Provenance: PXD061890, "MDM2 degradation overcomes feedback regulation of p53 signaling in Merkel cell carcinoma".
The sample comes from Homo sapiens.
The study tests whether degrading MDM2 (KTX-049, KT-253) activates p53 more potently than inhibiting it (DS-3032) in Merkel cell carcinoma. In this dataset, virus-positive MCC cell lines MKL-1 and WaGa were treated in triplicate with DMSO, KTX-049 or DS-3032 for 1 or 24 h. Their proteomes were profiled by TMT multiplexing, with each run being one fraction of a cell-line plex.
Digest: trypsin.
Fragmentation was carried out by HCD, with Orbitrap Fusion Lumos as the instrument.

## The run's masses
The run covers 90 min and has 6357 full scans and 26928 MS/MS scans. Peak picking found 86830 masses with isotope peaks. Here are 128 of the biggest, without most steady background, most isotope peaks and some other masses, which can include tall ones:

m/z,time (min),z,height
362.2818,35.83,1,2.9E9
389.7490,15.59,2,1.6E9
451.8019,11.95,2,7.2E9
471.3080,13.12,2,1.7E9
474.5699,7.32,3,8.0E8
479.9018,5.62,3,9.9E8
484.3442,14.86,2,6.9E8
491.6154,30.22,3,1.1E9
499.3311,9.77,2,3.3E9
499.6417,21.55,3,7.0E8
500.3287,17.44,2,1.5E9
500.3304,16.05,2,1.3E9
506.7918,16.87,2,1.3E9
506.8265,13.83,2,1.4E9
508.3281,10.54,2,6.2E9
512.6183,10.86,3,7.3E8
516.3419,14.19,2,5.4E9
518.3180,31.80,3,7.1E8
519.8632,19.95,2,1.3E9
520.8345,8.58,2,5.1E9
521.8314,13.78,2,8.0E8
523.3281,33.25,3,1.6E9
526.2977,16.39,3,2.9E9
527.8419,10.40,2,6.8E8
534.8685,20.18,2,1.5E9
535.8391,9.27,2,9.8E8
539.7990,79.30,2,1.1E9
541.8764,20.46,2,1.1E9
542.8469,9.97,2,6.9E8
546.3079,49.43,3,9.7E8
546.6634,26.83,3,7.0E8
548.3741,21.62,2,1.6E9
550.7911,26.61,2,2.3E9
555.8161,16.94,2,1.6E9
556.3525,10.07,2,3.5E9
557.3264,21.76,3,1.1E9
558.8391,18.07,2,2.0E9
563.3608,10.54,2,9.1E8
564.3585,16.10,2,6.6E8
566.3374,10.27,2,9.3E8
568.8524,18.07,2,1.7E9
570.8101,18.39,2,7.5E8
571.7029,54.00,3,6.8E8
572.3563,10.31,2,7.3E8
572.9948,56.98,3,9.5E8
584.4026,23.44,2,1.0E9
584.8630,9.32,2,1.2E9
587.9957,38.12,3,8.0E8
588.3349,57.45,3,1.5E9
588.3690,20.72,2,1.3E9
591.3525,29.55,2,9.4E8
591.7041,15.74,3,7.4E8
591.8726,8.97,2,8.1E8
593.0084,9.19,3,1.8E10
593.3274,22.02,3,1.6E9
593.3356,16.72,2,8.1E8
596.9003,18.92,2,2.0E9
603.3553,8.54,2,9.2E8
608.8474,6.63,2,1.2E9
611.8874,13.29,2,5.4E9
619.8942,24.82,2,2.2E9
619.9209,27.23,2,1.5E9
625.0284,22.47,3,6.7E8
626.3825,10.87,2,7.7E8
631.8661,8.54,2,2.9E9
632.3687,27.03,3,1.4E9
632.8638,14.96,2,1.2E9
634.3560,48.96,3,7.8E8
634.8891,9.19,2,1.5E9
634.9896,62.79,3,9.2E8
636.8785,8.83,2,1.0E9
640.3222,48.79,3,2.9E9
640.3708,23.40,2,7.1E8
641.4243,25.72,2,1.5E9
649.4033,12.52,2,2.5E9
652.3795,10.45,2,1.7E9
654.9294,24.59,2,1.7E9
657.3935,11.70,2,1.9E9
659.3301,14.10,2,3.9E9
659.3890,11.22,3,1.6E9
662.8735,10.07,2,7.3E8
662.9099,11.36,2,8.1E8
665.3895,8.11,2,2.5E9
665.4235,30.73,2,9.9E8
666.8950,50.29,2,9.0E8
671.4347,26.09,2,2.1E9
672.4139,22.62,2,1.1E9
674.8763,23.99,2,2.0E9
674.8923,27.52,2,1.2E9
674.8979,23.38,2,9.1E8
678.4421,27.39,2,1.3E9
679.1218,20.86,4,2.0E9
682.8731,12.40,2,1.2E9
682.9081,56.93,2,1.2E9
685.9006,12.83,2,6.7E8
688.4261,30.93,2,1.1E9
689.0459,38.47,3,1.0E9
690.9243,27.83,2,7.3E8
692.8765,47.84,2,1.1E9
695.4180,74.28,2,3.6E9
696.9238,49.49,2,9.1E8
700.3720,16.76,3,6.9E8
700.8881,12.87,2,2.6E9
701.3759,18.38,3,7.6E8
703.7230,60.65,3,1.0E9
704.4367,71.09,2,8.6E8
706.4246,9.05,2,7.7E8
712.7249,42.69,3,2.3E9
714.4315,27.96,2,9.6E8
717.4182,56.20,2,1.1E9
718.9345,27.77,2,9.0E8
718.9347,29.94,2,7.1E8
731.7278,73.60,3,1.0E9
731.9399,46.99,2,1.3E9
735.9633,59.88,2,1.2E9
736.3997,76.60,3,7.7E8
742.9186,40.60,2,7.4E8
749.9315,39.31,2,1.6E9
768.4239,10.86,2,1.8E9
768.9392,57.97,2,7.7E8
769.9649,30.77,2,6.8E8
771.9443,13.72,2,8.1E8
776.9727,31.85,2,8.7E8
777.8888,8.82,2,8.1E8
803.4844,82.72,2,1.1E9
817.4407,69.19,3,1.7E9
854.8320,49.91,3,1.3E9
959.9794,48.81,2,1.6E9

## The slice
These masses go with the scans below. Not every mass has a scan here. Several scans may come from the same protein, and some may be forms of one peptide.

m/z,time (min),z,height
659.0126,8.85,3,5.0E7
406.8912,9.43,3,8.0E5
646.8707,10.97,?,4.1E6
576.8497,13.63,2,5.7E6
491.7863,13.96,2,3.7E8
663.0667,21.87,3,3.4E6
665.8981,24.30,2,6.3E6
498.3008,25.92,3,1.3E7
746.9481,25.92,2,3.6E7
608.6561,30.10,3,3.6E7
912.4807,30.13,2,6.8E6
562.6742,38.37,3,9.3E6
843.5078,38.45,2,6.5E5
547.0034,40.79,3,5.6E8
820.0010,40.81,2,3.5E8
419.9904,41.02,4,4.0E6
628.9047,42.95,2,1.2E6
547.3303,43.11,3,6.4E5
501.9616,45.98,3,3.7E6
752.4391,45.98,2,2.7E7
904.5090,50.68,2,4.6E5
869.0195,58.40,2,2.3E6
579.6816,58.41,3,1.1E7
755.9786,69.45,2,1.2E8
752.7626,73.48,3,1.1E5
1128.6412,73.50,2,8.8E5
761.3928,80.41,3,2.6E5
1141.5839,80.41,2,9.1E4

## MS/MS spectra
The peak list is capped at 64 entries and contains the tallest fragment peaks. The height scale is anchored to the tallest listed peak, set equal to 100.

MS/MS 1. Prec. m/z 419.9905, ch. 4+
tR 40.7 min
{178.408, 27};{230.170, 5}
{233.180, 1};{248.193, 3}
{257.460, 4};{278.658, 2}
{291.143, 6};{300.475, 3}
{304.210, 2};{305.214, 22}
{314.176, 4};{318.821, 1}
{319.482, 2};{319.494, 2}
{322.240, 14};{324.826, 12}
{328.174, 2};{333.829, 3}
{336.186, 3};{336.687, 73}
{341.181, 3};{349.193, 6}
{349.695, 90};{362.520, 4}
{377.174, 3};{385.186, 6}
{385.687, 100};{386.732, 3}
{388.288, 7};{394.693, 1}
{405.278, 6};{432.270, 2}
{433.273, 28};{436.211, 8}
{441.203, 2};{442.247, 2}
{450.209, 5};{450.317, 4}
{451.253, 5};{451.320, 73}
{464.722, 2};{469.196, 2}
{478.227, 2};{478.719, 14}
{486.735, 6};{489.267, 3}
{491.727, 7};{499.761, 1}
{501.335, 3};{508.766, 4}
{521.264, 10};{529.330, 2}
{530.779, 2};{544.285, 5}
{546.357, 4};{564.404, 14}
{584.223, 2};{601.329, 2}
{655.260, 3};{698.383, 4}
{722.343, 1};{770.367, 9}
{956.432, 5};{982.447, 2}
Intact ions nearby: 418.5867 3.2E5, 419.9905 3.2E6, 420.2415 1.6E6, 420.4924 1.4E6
Identified fragments: 451.320 (y1+) | 433.273 (b1+) | 305.214 (intact tag) | 564.404 (y2+) | 770.367 (b4+) | 405.278 (a1+) | 546.357 (b2+) | 982.447 (b6-H2O+) | 529.330 (b2-NH3+) | 530.779 (y6++)
Plausible peptides:
  (tmtpro)-QLADETLLK(tmtpro) and a calcium ion in place of two protons (+37.947 Da), position not fixed by the fragments | 0.90
Source protein: Lamin-B1 (LMNB1, P20700)

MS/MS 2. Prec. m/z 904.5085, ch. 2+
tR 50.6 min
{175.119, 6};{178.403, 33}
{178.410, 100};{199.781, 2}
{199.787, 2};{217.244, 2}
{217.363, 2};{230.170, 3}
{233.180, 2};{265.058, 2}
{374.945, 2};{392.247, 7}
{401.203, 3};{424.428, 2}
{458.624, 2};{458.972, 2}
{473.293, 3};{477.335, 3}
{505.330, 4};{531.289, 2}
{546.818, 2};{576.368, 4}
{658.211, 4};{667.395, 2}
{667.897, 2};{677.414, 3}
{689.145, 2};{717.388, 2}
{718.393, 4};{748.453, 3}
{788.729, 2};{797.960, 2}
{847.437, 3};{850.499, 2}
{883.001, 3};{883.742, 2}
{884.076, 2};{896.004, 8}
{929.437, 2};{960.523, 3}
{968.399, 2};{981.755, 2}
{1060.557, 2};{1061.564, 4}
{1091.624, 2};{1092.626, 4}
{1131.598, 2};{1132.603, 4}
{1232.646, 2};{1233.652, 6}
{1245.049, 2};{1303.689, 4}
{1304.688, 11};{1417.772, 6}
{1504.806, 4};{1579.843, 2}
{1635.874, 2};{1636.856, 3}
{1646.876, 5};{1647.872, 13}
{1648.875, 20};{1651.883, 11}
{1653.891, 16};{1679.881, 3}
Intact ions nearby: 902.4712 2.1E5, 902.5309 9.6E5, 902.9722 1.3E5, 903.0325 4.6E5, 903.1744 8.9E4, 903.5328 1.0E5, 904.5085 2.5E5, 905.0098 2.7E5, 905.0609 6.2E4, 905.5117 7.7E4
Identified fragments: 392.247 (b1+) | 175.119 (y1+) | 576.368 (b3+) | 505.330 (b2+) | 1303.689 (y12+) | 748.453 (b5+) | 677.414 (b4+) | 477.335 (a2+) | 1091.624 (b8+) | 1232.646 (y11+) | 531.289 (y4+) | 717.388 (y6+) | 1131.598 (y10+) | 1060.557 (y9+)
Plausible peptides:
  (tmtpro)-SLATATLESVVQER | 0.90
Source protein: DNA-directed RNA polymerase III subunit RPC3 (POLR3C, Q9BUI4)

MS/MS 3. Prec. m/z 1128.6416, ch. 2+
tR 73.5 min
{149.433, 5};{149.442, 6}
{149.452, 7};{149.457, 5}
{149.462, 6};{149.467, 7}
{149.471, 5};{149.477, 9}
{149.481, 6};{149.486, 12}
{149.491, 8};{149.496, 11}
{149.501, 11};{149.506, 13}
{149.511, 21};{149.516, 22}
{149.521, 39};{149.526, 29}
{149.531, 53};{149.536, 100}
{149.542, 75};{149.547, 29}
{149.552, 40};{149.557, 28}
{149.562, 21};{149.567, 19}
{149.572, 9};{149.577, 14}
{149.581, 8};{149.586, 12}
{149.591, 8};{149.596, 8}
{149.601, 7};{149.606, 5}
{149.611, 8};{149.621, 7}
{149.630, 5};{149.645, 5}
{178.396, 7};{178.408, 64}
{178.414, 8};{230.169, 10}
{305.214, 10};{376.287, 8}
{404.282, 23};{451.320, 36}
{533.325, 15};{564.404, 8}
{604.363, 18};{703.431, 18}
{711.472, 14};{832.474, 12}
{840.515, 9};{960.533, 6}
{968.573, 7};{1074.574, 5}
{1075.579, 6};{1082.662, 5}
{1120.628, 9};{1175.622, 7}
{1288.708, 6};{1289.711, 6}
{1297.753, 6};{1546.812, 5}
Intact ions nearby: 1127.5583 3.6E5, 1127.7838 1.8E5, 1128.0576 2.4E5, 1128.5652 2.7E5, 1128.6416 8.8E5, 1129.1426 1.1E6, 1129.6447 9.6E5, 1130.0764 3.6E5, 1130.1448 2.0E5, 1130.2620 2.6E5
Identified fragments: 451.320 (y1+) | 404.282 (b1+) | 604.363 (b3+) | 703.431 (b4+) | 533.325 (b2+) | 711.472 (y3+) | 832.474 (b5+) | 305.214 (intact tag) | 840.515 (y4+) | 376.287 (a1+) | 564.404 (y2+) | 968.573 (y5+) | 1175.622 (b8+) | 960.533 (b6+) | 1075.579 (b7+ isotope) | 1289.711 (b9+ isotope) | 1288.708 (b9+) | 1074.574 (b7+)
Plausible peptides:
  (tmtpro)-VEAVEQNTLQEFLK(tmtpro) | 0.99
Source protein: SH3 domain-binding glutamic acid-rich-like protein 3 (SH3BGRL3, Q9H299)

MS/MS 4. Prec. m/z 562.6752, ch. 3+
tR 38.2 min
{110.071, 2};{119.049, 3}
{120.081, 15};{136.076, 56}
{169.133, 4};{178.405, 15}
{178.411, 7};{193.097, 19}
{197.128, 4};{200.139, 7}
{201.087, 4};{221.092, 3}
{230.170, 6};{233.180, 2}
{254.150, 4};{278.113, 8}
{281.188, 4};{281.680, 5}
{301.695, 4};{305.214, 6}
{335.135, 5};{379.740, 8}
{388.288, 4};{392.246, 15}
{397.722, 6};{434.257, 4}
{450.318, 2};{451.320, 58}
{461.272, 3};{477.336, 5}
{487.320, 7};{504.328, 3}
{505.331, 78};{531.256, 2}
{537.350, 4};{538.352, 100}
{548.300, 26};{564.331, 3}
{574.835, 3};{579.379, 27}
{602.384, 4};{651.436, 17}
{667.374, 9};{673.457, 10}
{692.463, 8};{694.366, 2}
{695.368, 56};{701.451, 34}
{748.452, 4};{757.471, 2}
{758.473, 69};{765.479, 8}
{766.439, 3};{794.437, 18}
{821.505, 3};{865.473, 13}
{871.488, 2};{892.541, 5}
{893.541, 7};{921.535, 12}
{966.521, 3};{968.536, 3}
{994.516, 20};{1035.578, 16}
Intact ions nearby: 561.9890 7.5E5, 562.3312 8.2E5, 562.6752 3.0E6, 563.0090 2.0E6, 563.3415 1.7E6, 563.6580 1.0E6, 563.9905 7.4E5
Identified fragments: 538.352 (y2+) | 505.331 (b2+) | 758.473 (b5+) | 451.320 (y1+) | 136.076 (immonium Y) | 701.451 (b4+) | 193.097 (int. GY-CO) | 651.436 (y3+) | 1035.578 (b7+) | 392.246 (b1+) | 921.535 (b6+) | 673.457 (a4+) | 765.479 (y4+) | 278.113 (int. YN) | 487.320 (b2-H2O+) | 893.541 (a6+) | 305.214 (intact tag) | 477.336 (a2+) | 335.135 (int. GYN) | 169.133 (int. PV-CO) | 602.384 (b3+) | 748.452 (y4-NH3+) | 197.128 (int. PV) | 254.150 (int. PVG) | 968.536 (y6-NH3+) | 221.092 (int. GY) | 531.256 (int. PVGYN)
Plausible peptides:
  (tmtpro)-SLPVGYNISK(tmtpro) | 0.99
Source protein: DNA-directed RNA polymerase III subunit RPC3 (POLR3C, Q9BUI4)

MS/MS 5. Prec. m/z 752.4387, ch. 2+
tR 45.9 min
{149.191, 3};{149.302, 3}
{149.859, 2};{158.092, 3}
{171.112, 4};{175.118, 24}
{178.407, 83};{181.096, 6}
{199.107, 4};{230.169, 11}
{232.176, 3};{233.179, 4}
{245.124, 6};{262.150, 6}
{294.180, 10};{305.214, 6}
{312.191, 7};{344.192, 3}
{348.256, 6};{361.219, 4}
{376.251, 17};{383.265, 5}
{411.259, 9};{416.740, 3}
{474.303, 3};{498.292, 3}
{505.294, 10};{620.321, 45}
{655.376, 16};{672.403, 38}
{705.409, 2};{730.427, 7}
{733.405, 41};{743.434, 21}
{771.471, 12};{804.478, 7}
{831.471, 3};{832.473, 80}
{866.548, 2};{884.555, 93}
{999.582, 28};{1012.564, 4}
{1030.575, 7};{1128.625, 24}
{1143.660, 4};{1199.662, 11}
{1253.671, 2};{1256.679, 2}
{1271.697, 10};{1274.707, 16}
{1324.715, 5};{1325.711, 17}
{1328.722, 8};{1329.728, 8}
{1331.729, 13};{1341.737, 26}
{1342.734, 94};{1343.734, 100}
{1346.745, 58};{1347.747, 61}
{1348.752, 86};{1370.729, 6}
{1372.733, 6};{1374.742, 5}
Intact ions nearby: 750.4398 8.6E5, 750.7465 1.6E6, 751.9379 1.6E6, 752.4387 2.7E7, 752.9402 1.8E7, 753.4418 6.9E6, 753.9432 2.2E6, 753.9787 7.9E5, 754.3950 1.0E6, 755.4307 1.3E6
Identified fragments: 884.555 (y8+) | 832.473 (b5+) | 620.321 (b3+) | 733.405 (b4+) | 672.403 (y6+) | 999.582 (y9+) | 1128.625 (y10+) | 175.118 (y1+) | 743.434 (precursor-H2O++) | 376.251 (b1+) | 655.376 (y6-NH3+) | 771.471 (y7+) | 505.294 (b2+) | 294.180 (int. PTL-H2O) | 411.259 (int. LVPT) | 1030.575 (b7+) | 804.478 (a5+) | 312.191 (int. PTL) | 262.150 (y2+) | 305.214 (intact tag) | 181.096 (int. PT-H2O) | 245.124 (y2-NH3+) | 348.256 (a1+) | 1143.660 (b8+) | 1012.564 (b7-H2O+) | 171.112 (int. PT-CO) | 361.219 (y3+) | 199.107 (int. PT) | 158.092 (y1-NH3+) | 344.192 (y3-NH3+) | 474.303 (y4+) | 498.292 (int. PTLVS) | 705.409 (a4+) | 866.548 (y8-H2O+)
Plausible peptides:
  (tmtpro)-AEDLVPTLVSR | 0.99
Source protein: tRNA (uracil-5-)-methyltransferase homolog A (TRMT2A, Q8IZ69)

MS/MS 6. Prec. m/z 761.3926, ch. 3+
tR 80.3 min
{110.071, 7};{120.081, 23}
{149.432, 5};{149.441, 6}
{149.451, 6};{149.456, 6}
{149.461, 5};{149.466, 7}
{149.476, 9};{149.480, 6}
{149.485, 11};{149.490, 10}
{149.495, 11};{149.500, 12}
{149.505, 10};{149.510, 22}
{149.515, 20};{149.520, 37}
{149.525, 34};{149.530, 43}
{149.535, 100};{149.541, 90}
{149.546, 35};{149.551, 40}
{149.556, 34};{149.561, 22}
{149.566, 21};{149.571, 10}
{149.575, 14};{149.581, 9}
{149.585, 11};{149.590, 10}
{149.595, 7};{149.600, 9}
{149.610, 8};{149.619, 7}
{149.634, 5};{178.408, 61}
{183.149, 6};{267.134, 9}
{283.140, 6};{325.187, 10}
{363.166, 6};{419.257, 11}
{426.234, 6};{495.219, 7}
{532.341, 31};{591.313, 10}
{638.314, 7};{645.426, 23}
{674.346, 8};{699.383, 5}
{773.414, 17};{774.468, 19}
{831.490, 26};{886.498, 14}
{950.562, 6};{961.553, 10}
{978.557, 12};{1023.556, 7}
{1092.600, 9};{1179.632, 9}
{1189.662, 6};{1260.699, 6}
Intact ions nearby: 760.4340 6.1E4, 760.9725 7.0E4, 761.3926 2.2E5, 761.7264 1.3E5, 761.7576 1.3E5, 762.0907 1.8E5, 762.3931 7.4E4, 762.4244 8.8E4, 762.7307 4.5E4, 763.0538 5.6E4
Identified fragments: 532.341 (b2+) | 831.490 (b5+) | 645.426 (b3+) | 120.081 (immonium F) | 774.468 (b4+) | 978.557 (b6+) | 419.257 (b1+) | 591.313 (y5+) | 267.134 (y2+) | 1092.600 (b7+) | 1179.632 (b8+) | 674.346 (y6-H2O+) | 950.562 (a6+) | 363.166 (y3-H2O+)
Plausible peptides:
  (tmtpro)-NLIEGFNSPGQETPLNTF | 0.99
Source protein: MAP7 domain-containing protein 2 (MAP7D2, Q96T17)

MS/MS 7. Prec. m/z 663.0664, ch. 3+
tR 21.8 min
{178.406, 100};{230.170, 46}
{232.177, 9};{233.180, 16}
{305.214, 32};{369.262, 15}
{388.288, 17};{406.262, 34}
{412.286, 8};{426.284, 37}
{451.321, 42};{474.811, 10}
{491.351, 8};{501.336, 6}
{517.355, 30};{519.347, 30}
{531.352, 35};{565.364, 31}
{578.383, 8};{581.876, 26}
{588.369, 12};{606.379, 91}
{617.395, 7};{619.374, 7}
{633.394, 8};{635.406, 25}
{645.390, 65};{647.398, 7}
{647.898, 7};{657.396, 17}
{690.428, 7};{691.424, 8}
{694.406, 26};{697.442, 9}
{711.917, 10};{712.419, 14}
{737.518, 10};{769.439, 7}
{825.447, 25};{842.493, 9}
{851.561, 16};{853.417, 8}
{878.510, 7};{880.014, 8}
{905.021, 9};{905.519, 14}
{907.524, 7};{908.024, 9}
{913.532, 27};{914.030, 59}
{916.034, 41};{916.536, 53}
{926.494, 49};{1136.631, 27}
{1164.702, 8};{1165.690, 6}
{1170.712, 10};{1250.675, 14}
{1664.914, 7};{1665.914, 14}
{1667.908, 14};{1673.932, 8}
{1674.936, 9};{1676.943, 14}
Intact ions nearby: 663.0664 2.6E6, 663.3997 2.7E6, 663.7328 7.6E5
Identified fragments: 926.494 (y5+) | 451.321 (y1+) | 426.284 (b2++) | 531.352 (b4++) | 305.214 (intact tag) | 565.364 (y2+) | 1136.631 (y7+) | 581.876 (b5++) | 694.406 (y3+) | 825.447 (y4+) | 657.396 (precursor-NH3+++) | 851.561 (b2+) | 369.262 (b1++) | 712.419 (b7++ isotope) | 1250.675 (y8+) | 474.811 (b3++) | 711.917 (b7++) | 737.518 (b1+) | 647.898 (b6++ isotope) | 647.398 (b6++)
Plausible peptides:
  (tmtpro)-K(tmtpro)NPLTMENK(tmtpro) | 0.99
Source protein: Zinc finger MYM-type protein 2 (ZMYM2, Q9UBW7)

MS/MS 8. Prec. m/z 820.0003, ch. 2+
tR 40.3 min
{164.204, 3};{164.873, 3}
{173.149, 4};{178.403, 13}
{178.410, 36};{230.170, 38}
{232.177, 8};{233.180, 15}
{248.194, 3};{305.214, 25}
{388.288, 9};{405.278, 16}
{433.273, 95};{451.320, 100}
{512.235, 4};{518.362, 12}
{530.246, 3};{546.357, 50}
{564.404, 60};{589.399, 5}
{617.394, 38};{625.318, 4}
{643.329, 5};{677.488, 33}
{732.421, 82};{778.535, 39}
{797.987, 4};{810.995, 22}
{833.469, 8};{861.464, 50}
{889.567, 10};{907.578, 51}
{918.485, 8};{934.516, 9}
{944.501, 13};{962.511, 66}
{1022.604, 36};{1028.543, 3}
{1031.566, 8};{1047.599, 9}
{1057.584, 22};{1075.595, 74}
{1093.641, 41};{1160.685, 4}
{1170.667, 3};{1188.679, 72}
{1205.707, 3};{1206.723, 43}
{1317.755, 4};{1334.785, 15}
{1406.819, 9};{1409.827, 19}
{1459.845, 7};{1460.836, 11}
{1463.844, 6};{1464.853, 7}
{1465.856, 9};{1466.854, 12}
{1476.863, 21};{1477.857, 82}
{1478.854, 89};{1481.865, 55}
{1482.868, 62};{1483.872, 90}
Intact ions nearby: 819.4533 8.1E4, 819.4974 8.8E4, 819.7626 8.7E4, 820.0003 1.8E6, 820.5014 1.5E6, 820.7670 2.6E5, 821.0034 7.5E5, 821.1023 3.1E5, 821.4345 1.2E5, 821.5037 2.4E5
Relative to scan 1, the neutral mass is about 37.95 Da lighter. Recurring here: scan 1's b1+, b2+, y1+ and y2+. Shifted by that mass: scan 1's b4+ to 732.421.
Identified fragments: 451.320 (y1+) | 433.273 (b1+) | 732.421 (b4+) | 1075.595 (b7+) | 1188.679 (b8+) | 962.511 (b6+) | 564.404 (y2+) | 907.578 (y5+) | 861.464 (b5+) | 546.357 (b2+) | 1206.723 (y8+) | 1093.641 (y7+) | 778.535 (y4+) | 617.394 (b3+) | 1022.604 (y6+) | 677.488 (y3+) | 305.214 (intact tag) | 810.995 (precursor-H2O++) | 1057.584 (b7-H2O+) | 405.278 (a1+) | 944.501 (b6-H2O+) | 518.362 (a2+) | 889.567 (y5-H2O+) | 1047.599 (a7+) | 934.516 (a6+) | 833.469 (a5+) | 589.399 (a3+) | 1160.685 (a8+) | 1170.667 (b8-H2O+)
Plausible peptides:
  (tmtpro)-QLADETLLK(tmtpro) | 0.99
Source protein: Lamin-B1 (LMNB1, P20700)

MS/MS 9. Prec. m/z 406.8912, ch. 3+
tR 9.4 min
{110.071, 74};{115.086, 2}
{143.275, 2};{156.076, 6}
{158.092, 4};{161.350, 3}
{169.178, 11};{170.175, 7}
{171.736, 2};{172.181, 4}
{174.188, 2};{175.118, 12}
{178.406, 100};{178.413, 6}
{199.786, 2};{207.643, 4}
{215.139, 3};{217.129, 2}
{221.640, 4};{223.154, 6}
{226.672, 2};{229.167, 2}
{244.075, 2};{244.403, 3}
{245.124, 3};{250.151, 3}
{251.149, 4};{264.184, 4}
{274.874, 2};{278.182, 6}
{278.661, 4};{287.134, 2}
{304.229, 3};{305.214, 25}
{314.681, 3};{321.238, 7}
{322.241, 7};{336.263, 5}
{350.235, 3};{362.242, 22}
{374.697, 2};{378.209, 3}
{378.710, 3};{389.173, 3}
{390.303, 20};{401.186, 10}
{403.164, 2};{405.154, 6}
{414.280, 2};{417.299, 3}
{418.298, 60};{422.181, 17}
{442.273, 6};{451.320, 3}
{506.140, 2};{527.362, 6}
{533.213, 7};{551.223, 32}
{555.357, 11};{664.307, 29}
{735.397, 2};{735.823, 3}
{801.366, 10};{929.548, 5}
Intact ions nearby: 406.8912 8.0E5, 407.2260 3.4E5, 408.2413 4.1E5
Identified fragments: 110.071 (immonium H) | 418.298 (b1+) | 551.223 (y4+) | 664.307 (y5+) | 305.214 (intact tag) | 390.303 (a1+) | 422.181 (y3+) | 175.118 (y1+) | 555.357 (b2+) | 801.366 (y6+) | 401.186 (y6++) | 533.213 (y4-H2O+) | 527.362 (a2+) | 405.154 (y3-NH3+) | 278.182 (b2++) | 223.154 (int. HL-CO) | 158.092 (y1-NH3+) | 251.149 (int. HL) | 245.124 (y2-NH3+) | 403.164 (int. LEC(cam))
Plausible peptides:
  (tmtpro)-LHLEC(cam)SR | 0.95
Source protein: Origin recognition complex subunit 3 (ORC3, Q9UBD5)

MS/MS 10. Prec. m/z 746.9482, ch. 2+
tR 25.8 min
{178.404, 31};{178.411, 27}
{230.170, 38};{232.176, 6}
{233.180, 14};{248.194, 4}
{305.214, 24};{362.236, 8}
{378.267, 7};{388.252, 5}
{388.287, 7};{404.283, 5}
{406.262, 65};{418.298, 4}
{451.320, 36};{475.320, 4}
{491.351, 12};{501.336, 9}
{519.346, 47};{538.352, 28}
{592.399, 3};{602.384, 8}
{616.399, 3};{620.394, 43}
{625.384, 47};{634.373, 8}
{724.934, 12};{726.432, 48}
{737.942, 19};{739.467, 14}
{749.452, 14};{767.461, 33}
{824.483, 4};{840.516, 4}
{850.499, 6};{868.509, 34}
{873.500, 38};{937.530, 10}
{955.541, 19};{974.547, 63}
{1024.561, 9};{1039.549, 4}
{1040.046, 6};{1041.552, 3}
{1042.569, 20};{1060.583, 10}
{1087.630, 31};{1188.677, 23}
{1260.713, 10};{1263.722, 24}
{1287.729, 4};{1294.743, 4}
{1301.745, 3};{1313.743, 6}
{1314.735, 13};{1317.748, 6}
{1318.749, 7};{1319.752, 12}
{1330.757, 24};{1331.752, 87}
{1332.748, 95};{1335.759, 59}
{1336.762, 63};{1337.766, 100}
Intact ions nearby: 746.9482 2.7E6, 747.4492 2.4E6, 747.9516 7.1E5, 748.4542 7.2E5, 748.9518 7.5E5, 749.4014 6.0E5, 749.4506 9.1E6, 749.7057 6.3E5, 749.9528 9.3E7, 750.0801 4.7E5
Identified fragments: 406.262 (b1+) | 974.547 (y6+) | 726.432 (y4+) | 519.346 (b2+) | 625.384 (y3+) | 620.394 (b3+) | 873.500 (y5+) | 451.320 (y1+) | 868.509 (b5+) | 767.461 (b4+) | 1087.630 (y7+) | 538.352 (y2+) | 305.214 (intact tag) | 1042.569 (b7+) | 737.942 (precursor-H2O++) | 955.541 (b6+) | 739.467 (a4+) | 749.452 (b4-H2O+) | 491.351 (a2+) | 937.530 (b6-H2O+) | 501.336 (b2-H2O+) | 1024.561 (b7-H2O+) | 602.384 (b3-H2O+) | 378.267 (a1+) | 850.499 (b5-H2O+) | 840.516 (a5+) | 592.399 (a3+)
Plausible peptides:
  (tmtpro)-TITFTSSK(tmtpro) | 0.99
Source protein: Zinc finger MYM-type protein 2 (ZMYM2, Q9UBW7)

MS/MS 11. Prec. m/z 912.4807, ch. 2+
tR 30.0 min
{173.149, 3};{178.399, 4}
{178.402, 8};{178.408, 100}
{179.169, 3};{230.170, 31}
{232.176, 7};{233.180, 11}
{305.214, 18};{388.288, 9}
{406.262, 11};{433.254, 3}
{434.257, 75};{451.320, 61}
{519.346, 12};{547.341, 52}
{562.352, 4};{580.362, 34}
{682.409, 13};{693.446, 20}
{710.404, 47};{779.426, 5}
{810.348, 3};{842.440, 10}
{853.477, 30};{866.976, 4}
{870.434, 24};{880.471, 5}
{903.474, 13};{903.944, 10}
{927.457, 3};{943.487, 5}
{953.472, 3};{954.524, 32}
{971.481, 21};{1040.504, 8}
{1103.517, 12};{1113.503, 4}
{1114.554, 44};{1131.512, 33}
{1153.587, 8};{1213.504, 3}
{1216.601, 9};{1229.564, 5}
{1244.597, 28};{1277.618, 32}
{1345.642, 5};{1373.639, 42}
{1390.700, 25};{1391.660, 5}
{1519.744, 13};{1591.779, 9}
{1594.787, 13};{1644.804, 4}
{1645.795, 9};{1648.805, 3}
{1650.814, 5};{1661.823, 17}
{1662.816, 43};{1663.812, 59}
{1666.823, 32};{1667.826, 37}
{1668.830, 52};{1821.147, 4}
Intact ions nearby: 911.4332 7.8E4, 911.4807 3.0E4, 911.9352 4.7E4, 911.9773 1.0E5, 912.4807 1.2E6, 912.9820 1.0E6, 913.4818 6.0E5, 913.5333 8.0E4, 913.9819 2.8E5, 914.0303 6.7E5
Identified fragments: 434.257 (b1+) | 451.320 (y1+) | 547.341 (b2+) | 710.404 (b3+) | 1114.554 (y6+) | 1373.639 (b8+) | 580.362 (y2+) | 1131.512 (b6+) | 954.524 (y5+) | 1277.618 (y7+) | 853.477 (y4+) | 1244.597 (b7+) | 1390.700 (y8+) | 870.434 (b4+) | 971.481 (b5+) | 693.446 (y3+) | 305.214 (intact tag) | 682.409 (a3+) | 903.474 (precursor-H2O++) | 519.346 (a2+) | 1103.517 (a6+) | 406.262 (a1+) | 842.440 (a4+) | 1216.601 (a7+) | 943.487 (a5+) | 1345.642 (a8+) | 562.352 (y2-H2O+) | 1113.503 (b6-H2O+) | 953.472 (b5-H2O+)
Plausible peptides:
  (tmtpro)-ELYC(cam)TC(cam)LEK(tmtpro) | 0.99
Source protein: Origin recognition complex subunit 3 (ORC3, Q9UBD5)

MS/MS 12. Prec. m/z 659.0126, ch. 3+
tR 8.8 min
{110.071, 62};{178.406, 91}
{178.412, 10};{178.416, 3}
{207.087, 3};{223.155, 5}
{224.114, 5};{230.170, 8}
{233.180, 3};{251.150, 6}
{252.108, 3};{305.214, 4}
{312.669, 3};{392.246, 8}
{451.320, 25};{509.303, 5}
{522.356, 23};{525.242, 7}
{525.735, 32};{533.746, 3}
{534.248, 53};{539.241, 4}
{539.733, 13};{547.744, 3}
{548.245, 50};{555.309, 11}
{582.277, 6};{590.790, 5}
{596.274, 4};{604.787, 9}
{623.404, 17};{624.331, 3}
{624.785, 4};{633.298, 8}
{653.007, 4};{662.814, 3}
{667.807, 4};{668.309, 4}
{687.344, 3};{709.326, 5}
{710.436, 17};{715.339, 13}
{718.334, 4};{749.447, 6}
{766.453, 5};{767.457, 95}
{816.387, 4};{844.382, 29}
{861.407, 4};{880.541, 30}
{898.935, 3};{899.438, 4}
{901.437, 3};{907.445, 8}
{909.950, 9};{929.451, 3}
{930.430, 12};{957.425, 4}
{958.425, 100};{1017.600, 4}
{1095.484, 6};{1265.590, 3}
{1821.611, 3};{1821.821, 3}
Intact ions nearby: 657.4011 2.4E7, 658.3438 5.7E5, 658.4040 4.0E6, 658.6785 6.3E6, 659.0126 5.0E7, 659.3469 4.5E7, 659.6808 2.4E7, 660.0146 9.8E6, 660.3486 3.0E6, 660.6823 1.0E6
Identified fragments: 958.425 (b5+) | 767.457 (y5+) | 110.071 (immonium H) | 548.245 (b6++) | 880.541 (y6+) | 844.382 (b4+) | 451.320 (y1+) | 522.356 (y2+) | 710.436 (y4+) | 623.404 (y3+) | 715.339 (b3+) | 539.733 (b6-NH3++) | 930.430 (a5+) | 555.309 (b2+) | 604.787 (b7++) | 633.298 (b8++) | 392.246 (b1+) | 749.447 (y5-H2O+) | 1095.484 (b6+) | 251.150 (int. HL) | 224.114 (int. NH-CO) | 509.303 (y7++) | 223.155 (int. HL-CO) | 539.241 (b6-H2O++) | 816.387 (a4+) | 305.214 (intact tag) | 653.007 (precursor-H2O+++) | 624.785 (b8-NH3++) | 668.309 (b9-H2O++ isotope) | 667.807 (b9-H2O++) | 596.274 (b7-NH3++) | 1017.600 (y7+) | 718.334 (b10-H2O++) | 687.344 (a3+) | 252.108 (int. NH) | 1265.590 (b8+)
Plausible peptides:
  (tmtpro)-SYC(cam)ENHLGSTAK(tmtpro) | 0.99
Source protein: Origin recognition complex subunit 3 (ORC3, Q9UBD5)

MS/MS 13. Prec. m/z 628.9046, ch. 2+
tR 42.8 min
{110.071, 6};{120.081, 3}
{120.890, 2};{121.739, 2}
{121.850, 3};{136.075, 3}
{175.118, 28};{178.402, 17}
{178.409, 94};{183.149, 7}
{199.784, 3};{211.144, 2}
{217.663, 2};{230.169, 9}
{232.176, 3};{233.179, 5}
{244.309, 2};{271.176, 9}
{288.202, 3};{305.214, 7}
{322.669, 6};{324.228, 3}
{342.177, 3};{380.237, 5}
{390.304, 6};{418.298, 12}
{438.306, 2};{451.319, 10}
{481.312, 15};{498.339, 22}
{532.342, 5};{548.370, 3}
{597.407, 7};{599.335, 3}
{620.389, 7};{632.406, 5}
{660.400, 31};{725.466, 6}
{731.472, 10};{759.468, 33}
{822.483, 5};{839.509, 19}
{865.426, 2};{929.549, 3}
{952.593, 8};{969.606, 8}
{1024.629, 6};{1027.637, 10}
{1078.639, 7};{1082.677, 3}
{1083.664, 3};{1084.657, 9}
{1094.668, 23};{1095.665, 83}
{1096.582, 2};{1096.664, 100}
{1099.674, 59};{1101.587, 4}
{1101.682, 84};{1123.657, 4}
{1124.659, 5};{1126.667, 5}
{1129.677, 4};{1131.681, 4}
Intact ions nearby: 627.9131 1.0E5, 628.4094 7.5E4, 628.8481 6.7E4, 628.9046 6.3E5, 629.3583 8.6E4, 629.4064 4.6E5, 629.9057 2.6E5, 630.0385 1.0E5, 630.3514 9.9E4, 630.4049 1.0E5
Identified fragments: 759.468 (b4+) | 660.400 (b3+) | 175.118 (y1+) | 498.339 (y4+) | 839.509 (y7+) | 481.312 (y4-NH3+) | 418.298 (b1+) | 731.472 (a4+) | 271.176 (y2-NH3+) | 969.606 (b6+) | 597.407 (y5+) | 620.389 (precursor-NH3++) | 305.214 (intact tag) | 725.466 (y6+) | 390.304 (a1+) | 532.342 (b2+) | 632.406 (a3+) | 822.483 (y7-NH3+) | 324.228 (int. PIL) | 342.177 (int. NQV) | 288.202 (y2+)
Plausible peptides:
  (tmtpro)-LNQVPILR | 0.99
Source protein: Transcription factor TFIIIB component B'' homolog (BDP1, A6H8Y1)

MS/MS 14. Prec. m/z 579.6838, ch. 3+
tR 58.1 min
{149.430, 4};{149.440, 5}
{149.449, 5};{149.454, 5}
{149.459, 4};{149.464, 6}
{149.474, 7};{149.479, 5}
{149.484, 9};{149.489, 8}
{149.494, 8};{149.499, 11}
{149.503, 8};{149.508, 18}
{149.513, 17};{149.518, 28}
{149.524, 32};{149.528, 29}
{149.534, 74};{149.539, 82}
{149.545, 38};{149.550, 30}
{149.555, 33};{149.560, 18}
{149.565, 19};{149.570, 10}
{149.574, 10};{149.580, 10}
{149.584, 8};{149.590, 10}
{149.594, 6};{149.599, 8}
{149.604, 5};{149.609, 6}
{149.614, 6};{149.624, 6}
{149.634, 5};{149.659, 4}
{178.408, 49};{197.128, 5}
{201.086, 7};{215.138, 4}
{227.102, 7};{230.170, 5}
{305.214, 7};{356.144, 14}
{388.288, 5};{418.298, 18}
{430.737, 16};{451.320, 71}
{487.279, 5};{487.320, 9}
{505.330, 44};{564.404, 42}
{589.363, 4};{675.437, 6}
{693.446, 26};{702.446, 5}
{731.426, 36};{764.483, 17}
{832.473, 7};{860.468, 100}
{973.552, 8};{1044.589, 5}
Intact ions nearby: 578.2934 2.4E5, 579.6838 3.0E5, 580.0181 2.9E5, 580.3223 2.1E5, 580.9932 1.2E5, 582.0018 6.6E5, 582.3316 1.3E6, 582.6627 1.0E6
Identified fragments: 860.468 (b5+) | 451.320 (y1+) | 505.330 (b2+) | 564.404 (y2+) | 731.426 (b4+) | 693.446 (y3+) | 418.298 (b1+) | 764.483 (y4+) | 356.144 (int. PEE) | 487.320 (b2-H2O+) | 973.552 (b6+) | 305.214 (intact tag) | 832.473 (a5+) | 675.437 (y3-H2O+) | 1044.589 (b7+)
Plausible peptides:
  (tmtpro)-LSPEELAELK(tmtpro) | 0.99
Source protein: tRNA (uracil-5-)-methyltransferase homolog A (TRMT2A, Q8IZ69)

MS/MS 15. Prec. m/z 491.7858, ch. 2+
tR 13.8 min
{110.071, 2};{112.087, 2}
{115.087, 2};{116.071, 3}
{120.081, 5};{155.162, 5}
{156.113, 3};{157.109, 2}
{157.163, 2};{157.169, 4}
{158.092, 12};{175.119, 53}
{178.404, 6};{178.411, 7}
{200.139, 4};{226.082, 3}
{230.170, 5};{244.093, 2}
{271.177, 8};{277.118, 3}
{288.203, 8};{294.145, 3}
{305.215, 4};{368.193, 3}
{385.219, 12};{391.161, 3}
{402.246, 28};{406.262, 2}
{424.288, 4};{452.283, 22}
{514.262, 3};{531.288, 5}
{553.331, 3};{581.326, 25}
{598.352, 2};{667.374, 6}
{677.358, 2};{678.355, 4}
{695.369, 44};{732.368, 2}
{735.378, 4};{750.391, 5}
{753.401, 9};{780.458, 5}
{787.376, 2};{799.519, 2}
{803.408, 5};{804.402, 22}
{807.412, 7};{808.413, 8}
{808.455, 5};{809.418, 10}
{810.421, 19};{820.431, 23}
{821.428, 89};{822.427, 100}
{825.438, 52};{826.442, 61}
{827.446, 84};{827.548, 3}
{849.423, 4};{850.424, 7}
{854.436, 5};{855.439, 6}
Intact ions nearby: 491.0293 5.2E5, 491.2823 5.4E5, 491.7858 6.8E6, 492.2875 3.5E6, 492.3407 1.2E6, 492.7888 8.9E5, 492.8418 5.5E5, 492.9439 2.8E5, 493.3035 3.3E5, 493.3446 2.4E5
Identified fragments: none
Plausible peptides: no reliable match

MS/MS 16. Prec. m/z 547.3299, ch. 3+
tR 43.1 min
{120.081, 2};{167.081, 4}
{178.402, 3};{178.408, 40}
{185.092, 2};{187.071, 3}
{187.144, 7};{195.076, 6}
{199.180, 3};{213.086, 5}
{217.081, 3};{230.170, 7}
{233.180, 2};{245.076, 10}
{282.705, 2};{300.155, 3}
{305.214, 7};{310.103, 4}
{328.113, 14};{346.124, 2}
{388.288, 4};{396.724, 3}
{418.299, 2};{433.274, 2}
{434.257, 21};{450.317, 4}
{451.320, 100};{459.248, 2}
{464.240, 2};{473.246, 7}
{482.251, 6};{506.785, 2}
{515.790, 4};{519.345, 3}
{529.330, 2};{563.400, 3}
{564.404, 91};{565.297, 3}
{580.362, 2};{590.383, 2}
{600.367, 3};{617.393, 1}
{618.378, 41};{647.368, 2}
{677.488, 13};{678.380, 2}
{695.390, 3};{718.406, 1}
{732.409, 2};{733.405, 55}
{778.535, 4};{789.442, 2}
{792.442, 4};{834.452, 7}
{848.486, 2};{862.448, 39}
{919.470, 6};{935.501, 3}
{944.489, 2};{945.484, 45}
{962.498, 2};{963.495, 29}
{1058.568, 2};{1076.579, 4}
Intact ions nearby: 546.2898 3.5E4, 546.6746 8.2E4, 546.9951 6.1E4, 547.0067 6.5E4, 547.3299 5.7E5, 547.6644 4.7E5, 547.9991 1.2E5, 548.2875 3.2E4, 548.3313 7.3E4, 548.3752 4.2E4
Compared with scan 8, the neutral mass is about 0.98 Da heavier. The peaks in common include scan 8's y1+, y2+, y3+ and y4+. Moved by the same mass: scan 8's b1+ to 434.257, b3+ to 618.378, b4+ to 733.405, b5+ to 862.448, b6+ to 963.495.
Identified fragments: 451.320 (y1+) | 564.404 (y2+) | 733.405 (b4+) | 945.484 (b6-H2O+) | 618.378 (b3+) | 862.448 (b5+) | 963.495 (b6+) | 434.257 (b1+) | 328.113 (int. DET-H2O) | 677.488 (y3+) | 245.076 (int. DE) | 834.452 (a5+) | 305.214 (intact tag) | 1076.579 (b7+) | 778.535 (y4+) | 935.501 (a6+) | 187.071 (int. AD) | 217.081 (int. DE-CO) | 600.367 (b3-H2O+) | 519.345 (a2+) | 300.155 (int. LAD) | 1058.568 (b7-H2O+) | 529.330 (b2-H2O+) | 346.124 (int. DET) | 590.383 (a3+) | 282.705 (y2++)
Plausible peptides:
  (tmtpro)-Q(deam)LADETLLK(tmtpro) | 0.99
Source protein: Lamin-B1 (LMNB1, P20700)

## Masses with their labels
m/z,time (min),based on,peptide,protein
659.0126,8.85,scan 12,(tmtpro)-SYC(cam)ENHLGSTAK(tmtpro),ORC3
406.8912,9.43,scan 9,(tmtpro)-LHLEC(cam)SR,ORC3
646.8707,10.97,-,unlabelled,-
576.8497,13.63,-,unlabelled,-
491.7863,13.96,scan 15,unlabelled,-
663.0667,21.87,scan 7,(tmtpro)-K(tmtpro)NPLTMENK(tmtpro),ZMYM2
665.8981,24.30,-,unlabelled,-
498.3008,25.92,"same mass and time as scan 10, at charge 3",(tmtpro)-TITFTSSK(tmtpro),ZMYM2
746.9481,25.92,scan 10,(tmtpro)-TITFTSSK(tmtpro),ZMYM2
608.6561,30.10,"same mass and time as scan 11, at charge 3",(tmtpro)-ELYC(cam)TC(cam)LEK(tmtpro),ORC3
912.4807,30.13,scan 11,(tmtpro)-ELYC(cam)TC(cam)LEK(tmtpro),ORC3
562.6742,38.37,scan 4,(tmtpro)-SLPVGYNISK(tmtpro),POLR3C
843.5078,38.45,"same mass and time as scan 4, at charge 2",(tmtpro)-SLPVGYNISK(tmtpro),POLR3C
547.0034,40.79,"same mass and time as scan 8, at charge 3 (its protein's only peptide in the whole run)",(tmtpro)-QLADETLLK(tmtpro),LMNB1 (rests on one peptide)
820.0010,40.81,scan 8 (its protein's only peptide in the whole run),(tmtpro)-QLADETLLK(tmtpro),LMNB1 (rests on one peptide)
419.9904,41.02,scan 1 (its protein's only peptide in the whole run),"(tmtpro)-QLADETLLK(tmtpro) plus a calcium ion in place of two protons (+37.947 Da), site not determined",LMNB1 (rests on one peptide)
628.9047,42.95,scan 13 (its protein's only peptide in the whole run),(tmtpro)-LNQVPILR,BDP1 (rests on one peptide)
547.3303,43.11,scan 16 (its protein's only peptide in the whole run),(tmtpro)-Q(deam)LADETLLK(tmtpro),LMNB1 (rests on one peptide)
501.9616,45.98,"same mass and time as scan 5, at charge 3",(tmtpro)-AEDLVPTLVSR,TRMT2A
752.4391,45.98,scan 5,(tmtpro)-AEDLVPTLVSR,TRMT2A
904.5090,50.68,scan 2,(tmtpro)-SLATATLESVVQER,POLR3C
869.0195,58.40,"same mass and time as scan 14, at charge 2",(tmtpro)-LSPEELAELK(tmtpro),TRMT2A
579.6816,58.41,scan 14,(tmtpro)-LSPEELAELK(tmtpro),TRMT2A
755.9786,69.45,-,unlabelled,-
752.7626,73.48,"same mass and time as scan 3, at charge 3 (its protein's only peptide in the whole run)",(tmtpro)-VEAVEQNTLQEFLK(tmtpro),SH3BGRL3 (rests on one peptide)
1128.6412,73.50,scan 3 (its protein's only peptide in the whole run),(tmtpro)-VEAVEQNTLQEFLK(tmtpro),SH3BGRL3 (rests on one peptide)
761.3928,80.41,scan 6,(tmtpro)-NLIEGFNSPGQETPLNTF,MAP7D2
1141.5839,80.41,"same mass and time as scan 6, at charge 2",(tmtpro)-NLIEGFNSPGQETPLNTF,MAP7D2

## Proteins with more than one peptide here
- Scans 2 and 4: 2 peptides of DNA-directed RNA polymerase III subunit RPC3 (POLR3C, Q9BUI4). These scans cover residues 296-305 and 344-357 of its 534 residues.
- Scans 5 and 14: 2 peptides of tRNA (uracil-5-)-methyltransferase homolog A (TRMT2A, Q8IZ69). These scans cover residues 337-346 and 489-499 of its 625 residues.
- Scans 7 and 10: 2 peptides of Zinc finger MYM-type protein 2 (ZMYM2, Q9UBW7). These scans cover residues 81-88 and 1249-1257 of its 1377 residues.
- Scans 9, 11 and 12: 3 peptides of Origin recognition complex subunit 3 (ORC3, Q9UBD5). These scans cover residues 437-445, 481-492 and 635-641 of its 711 residues.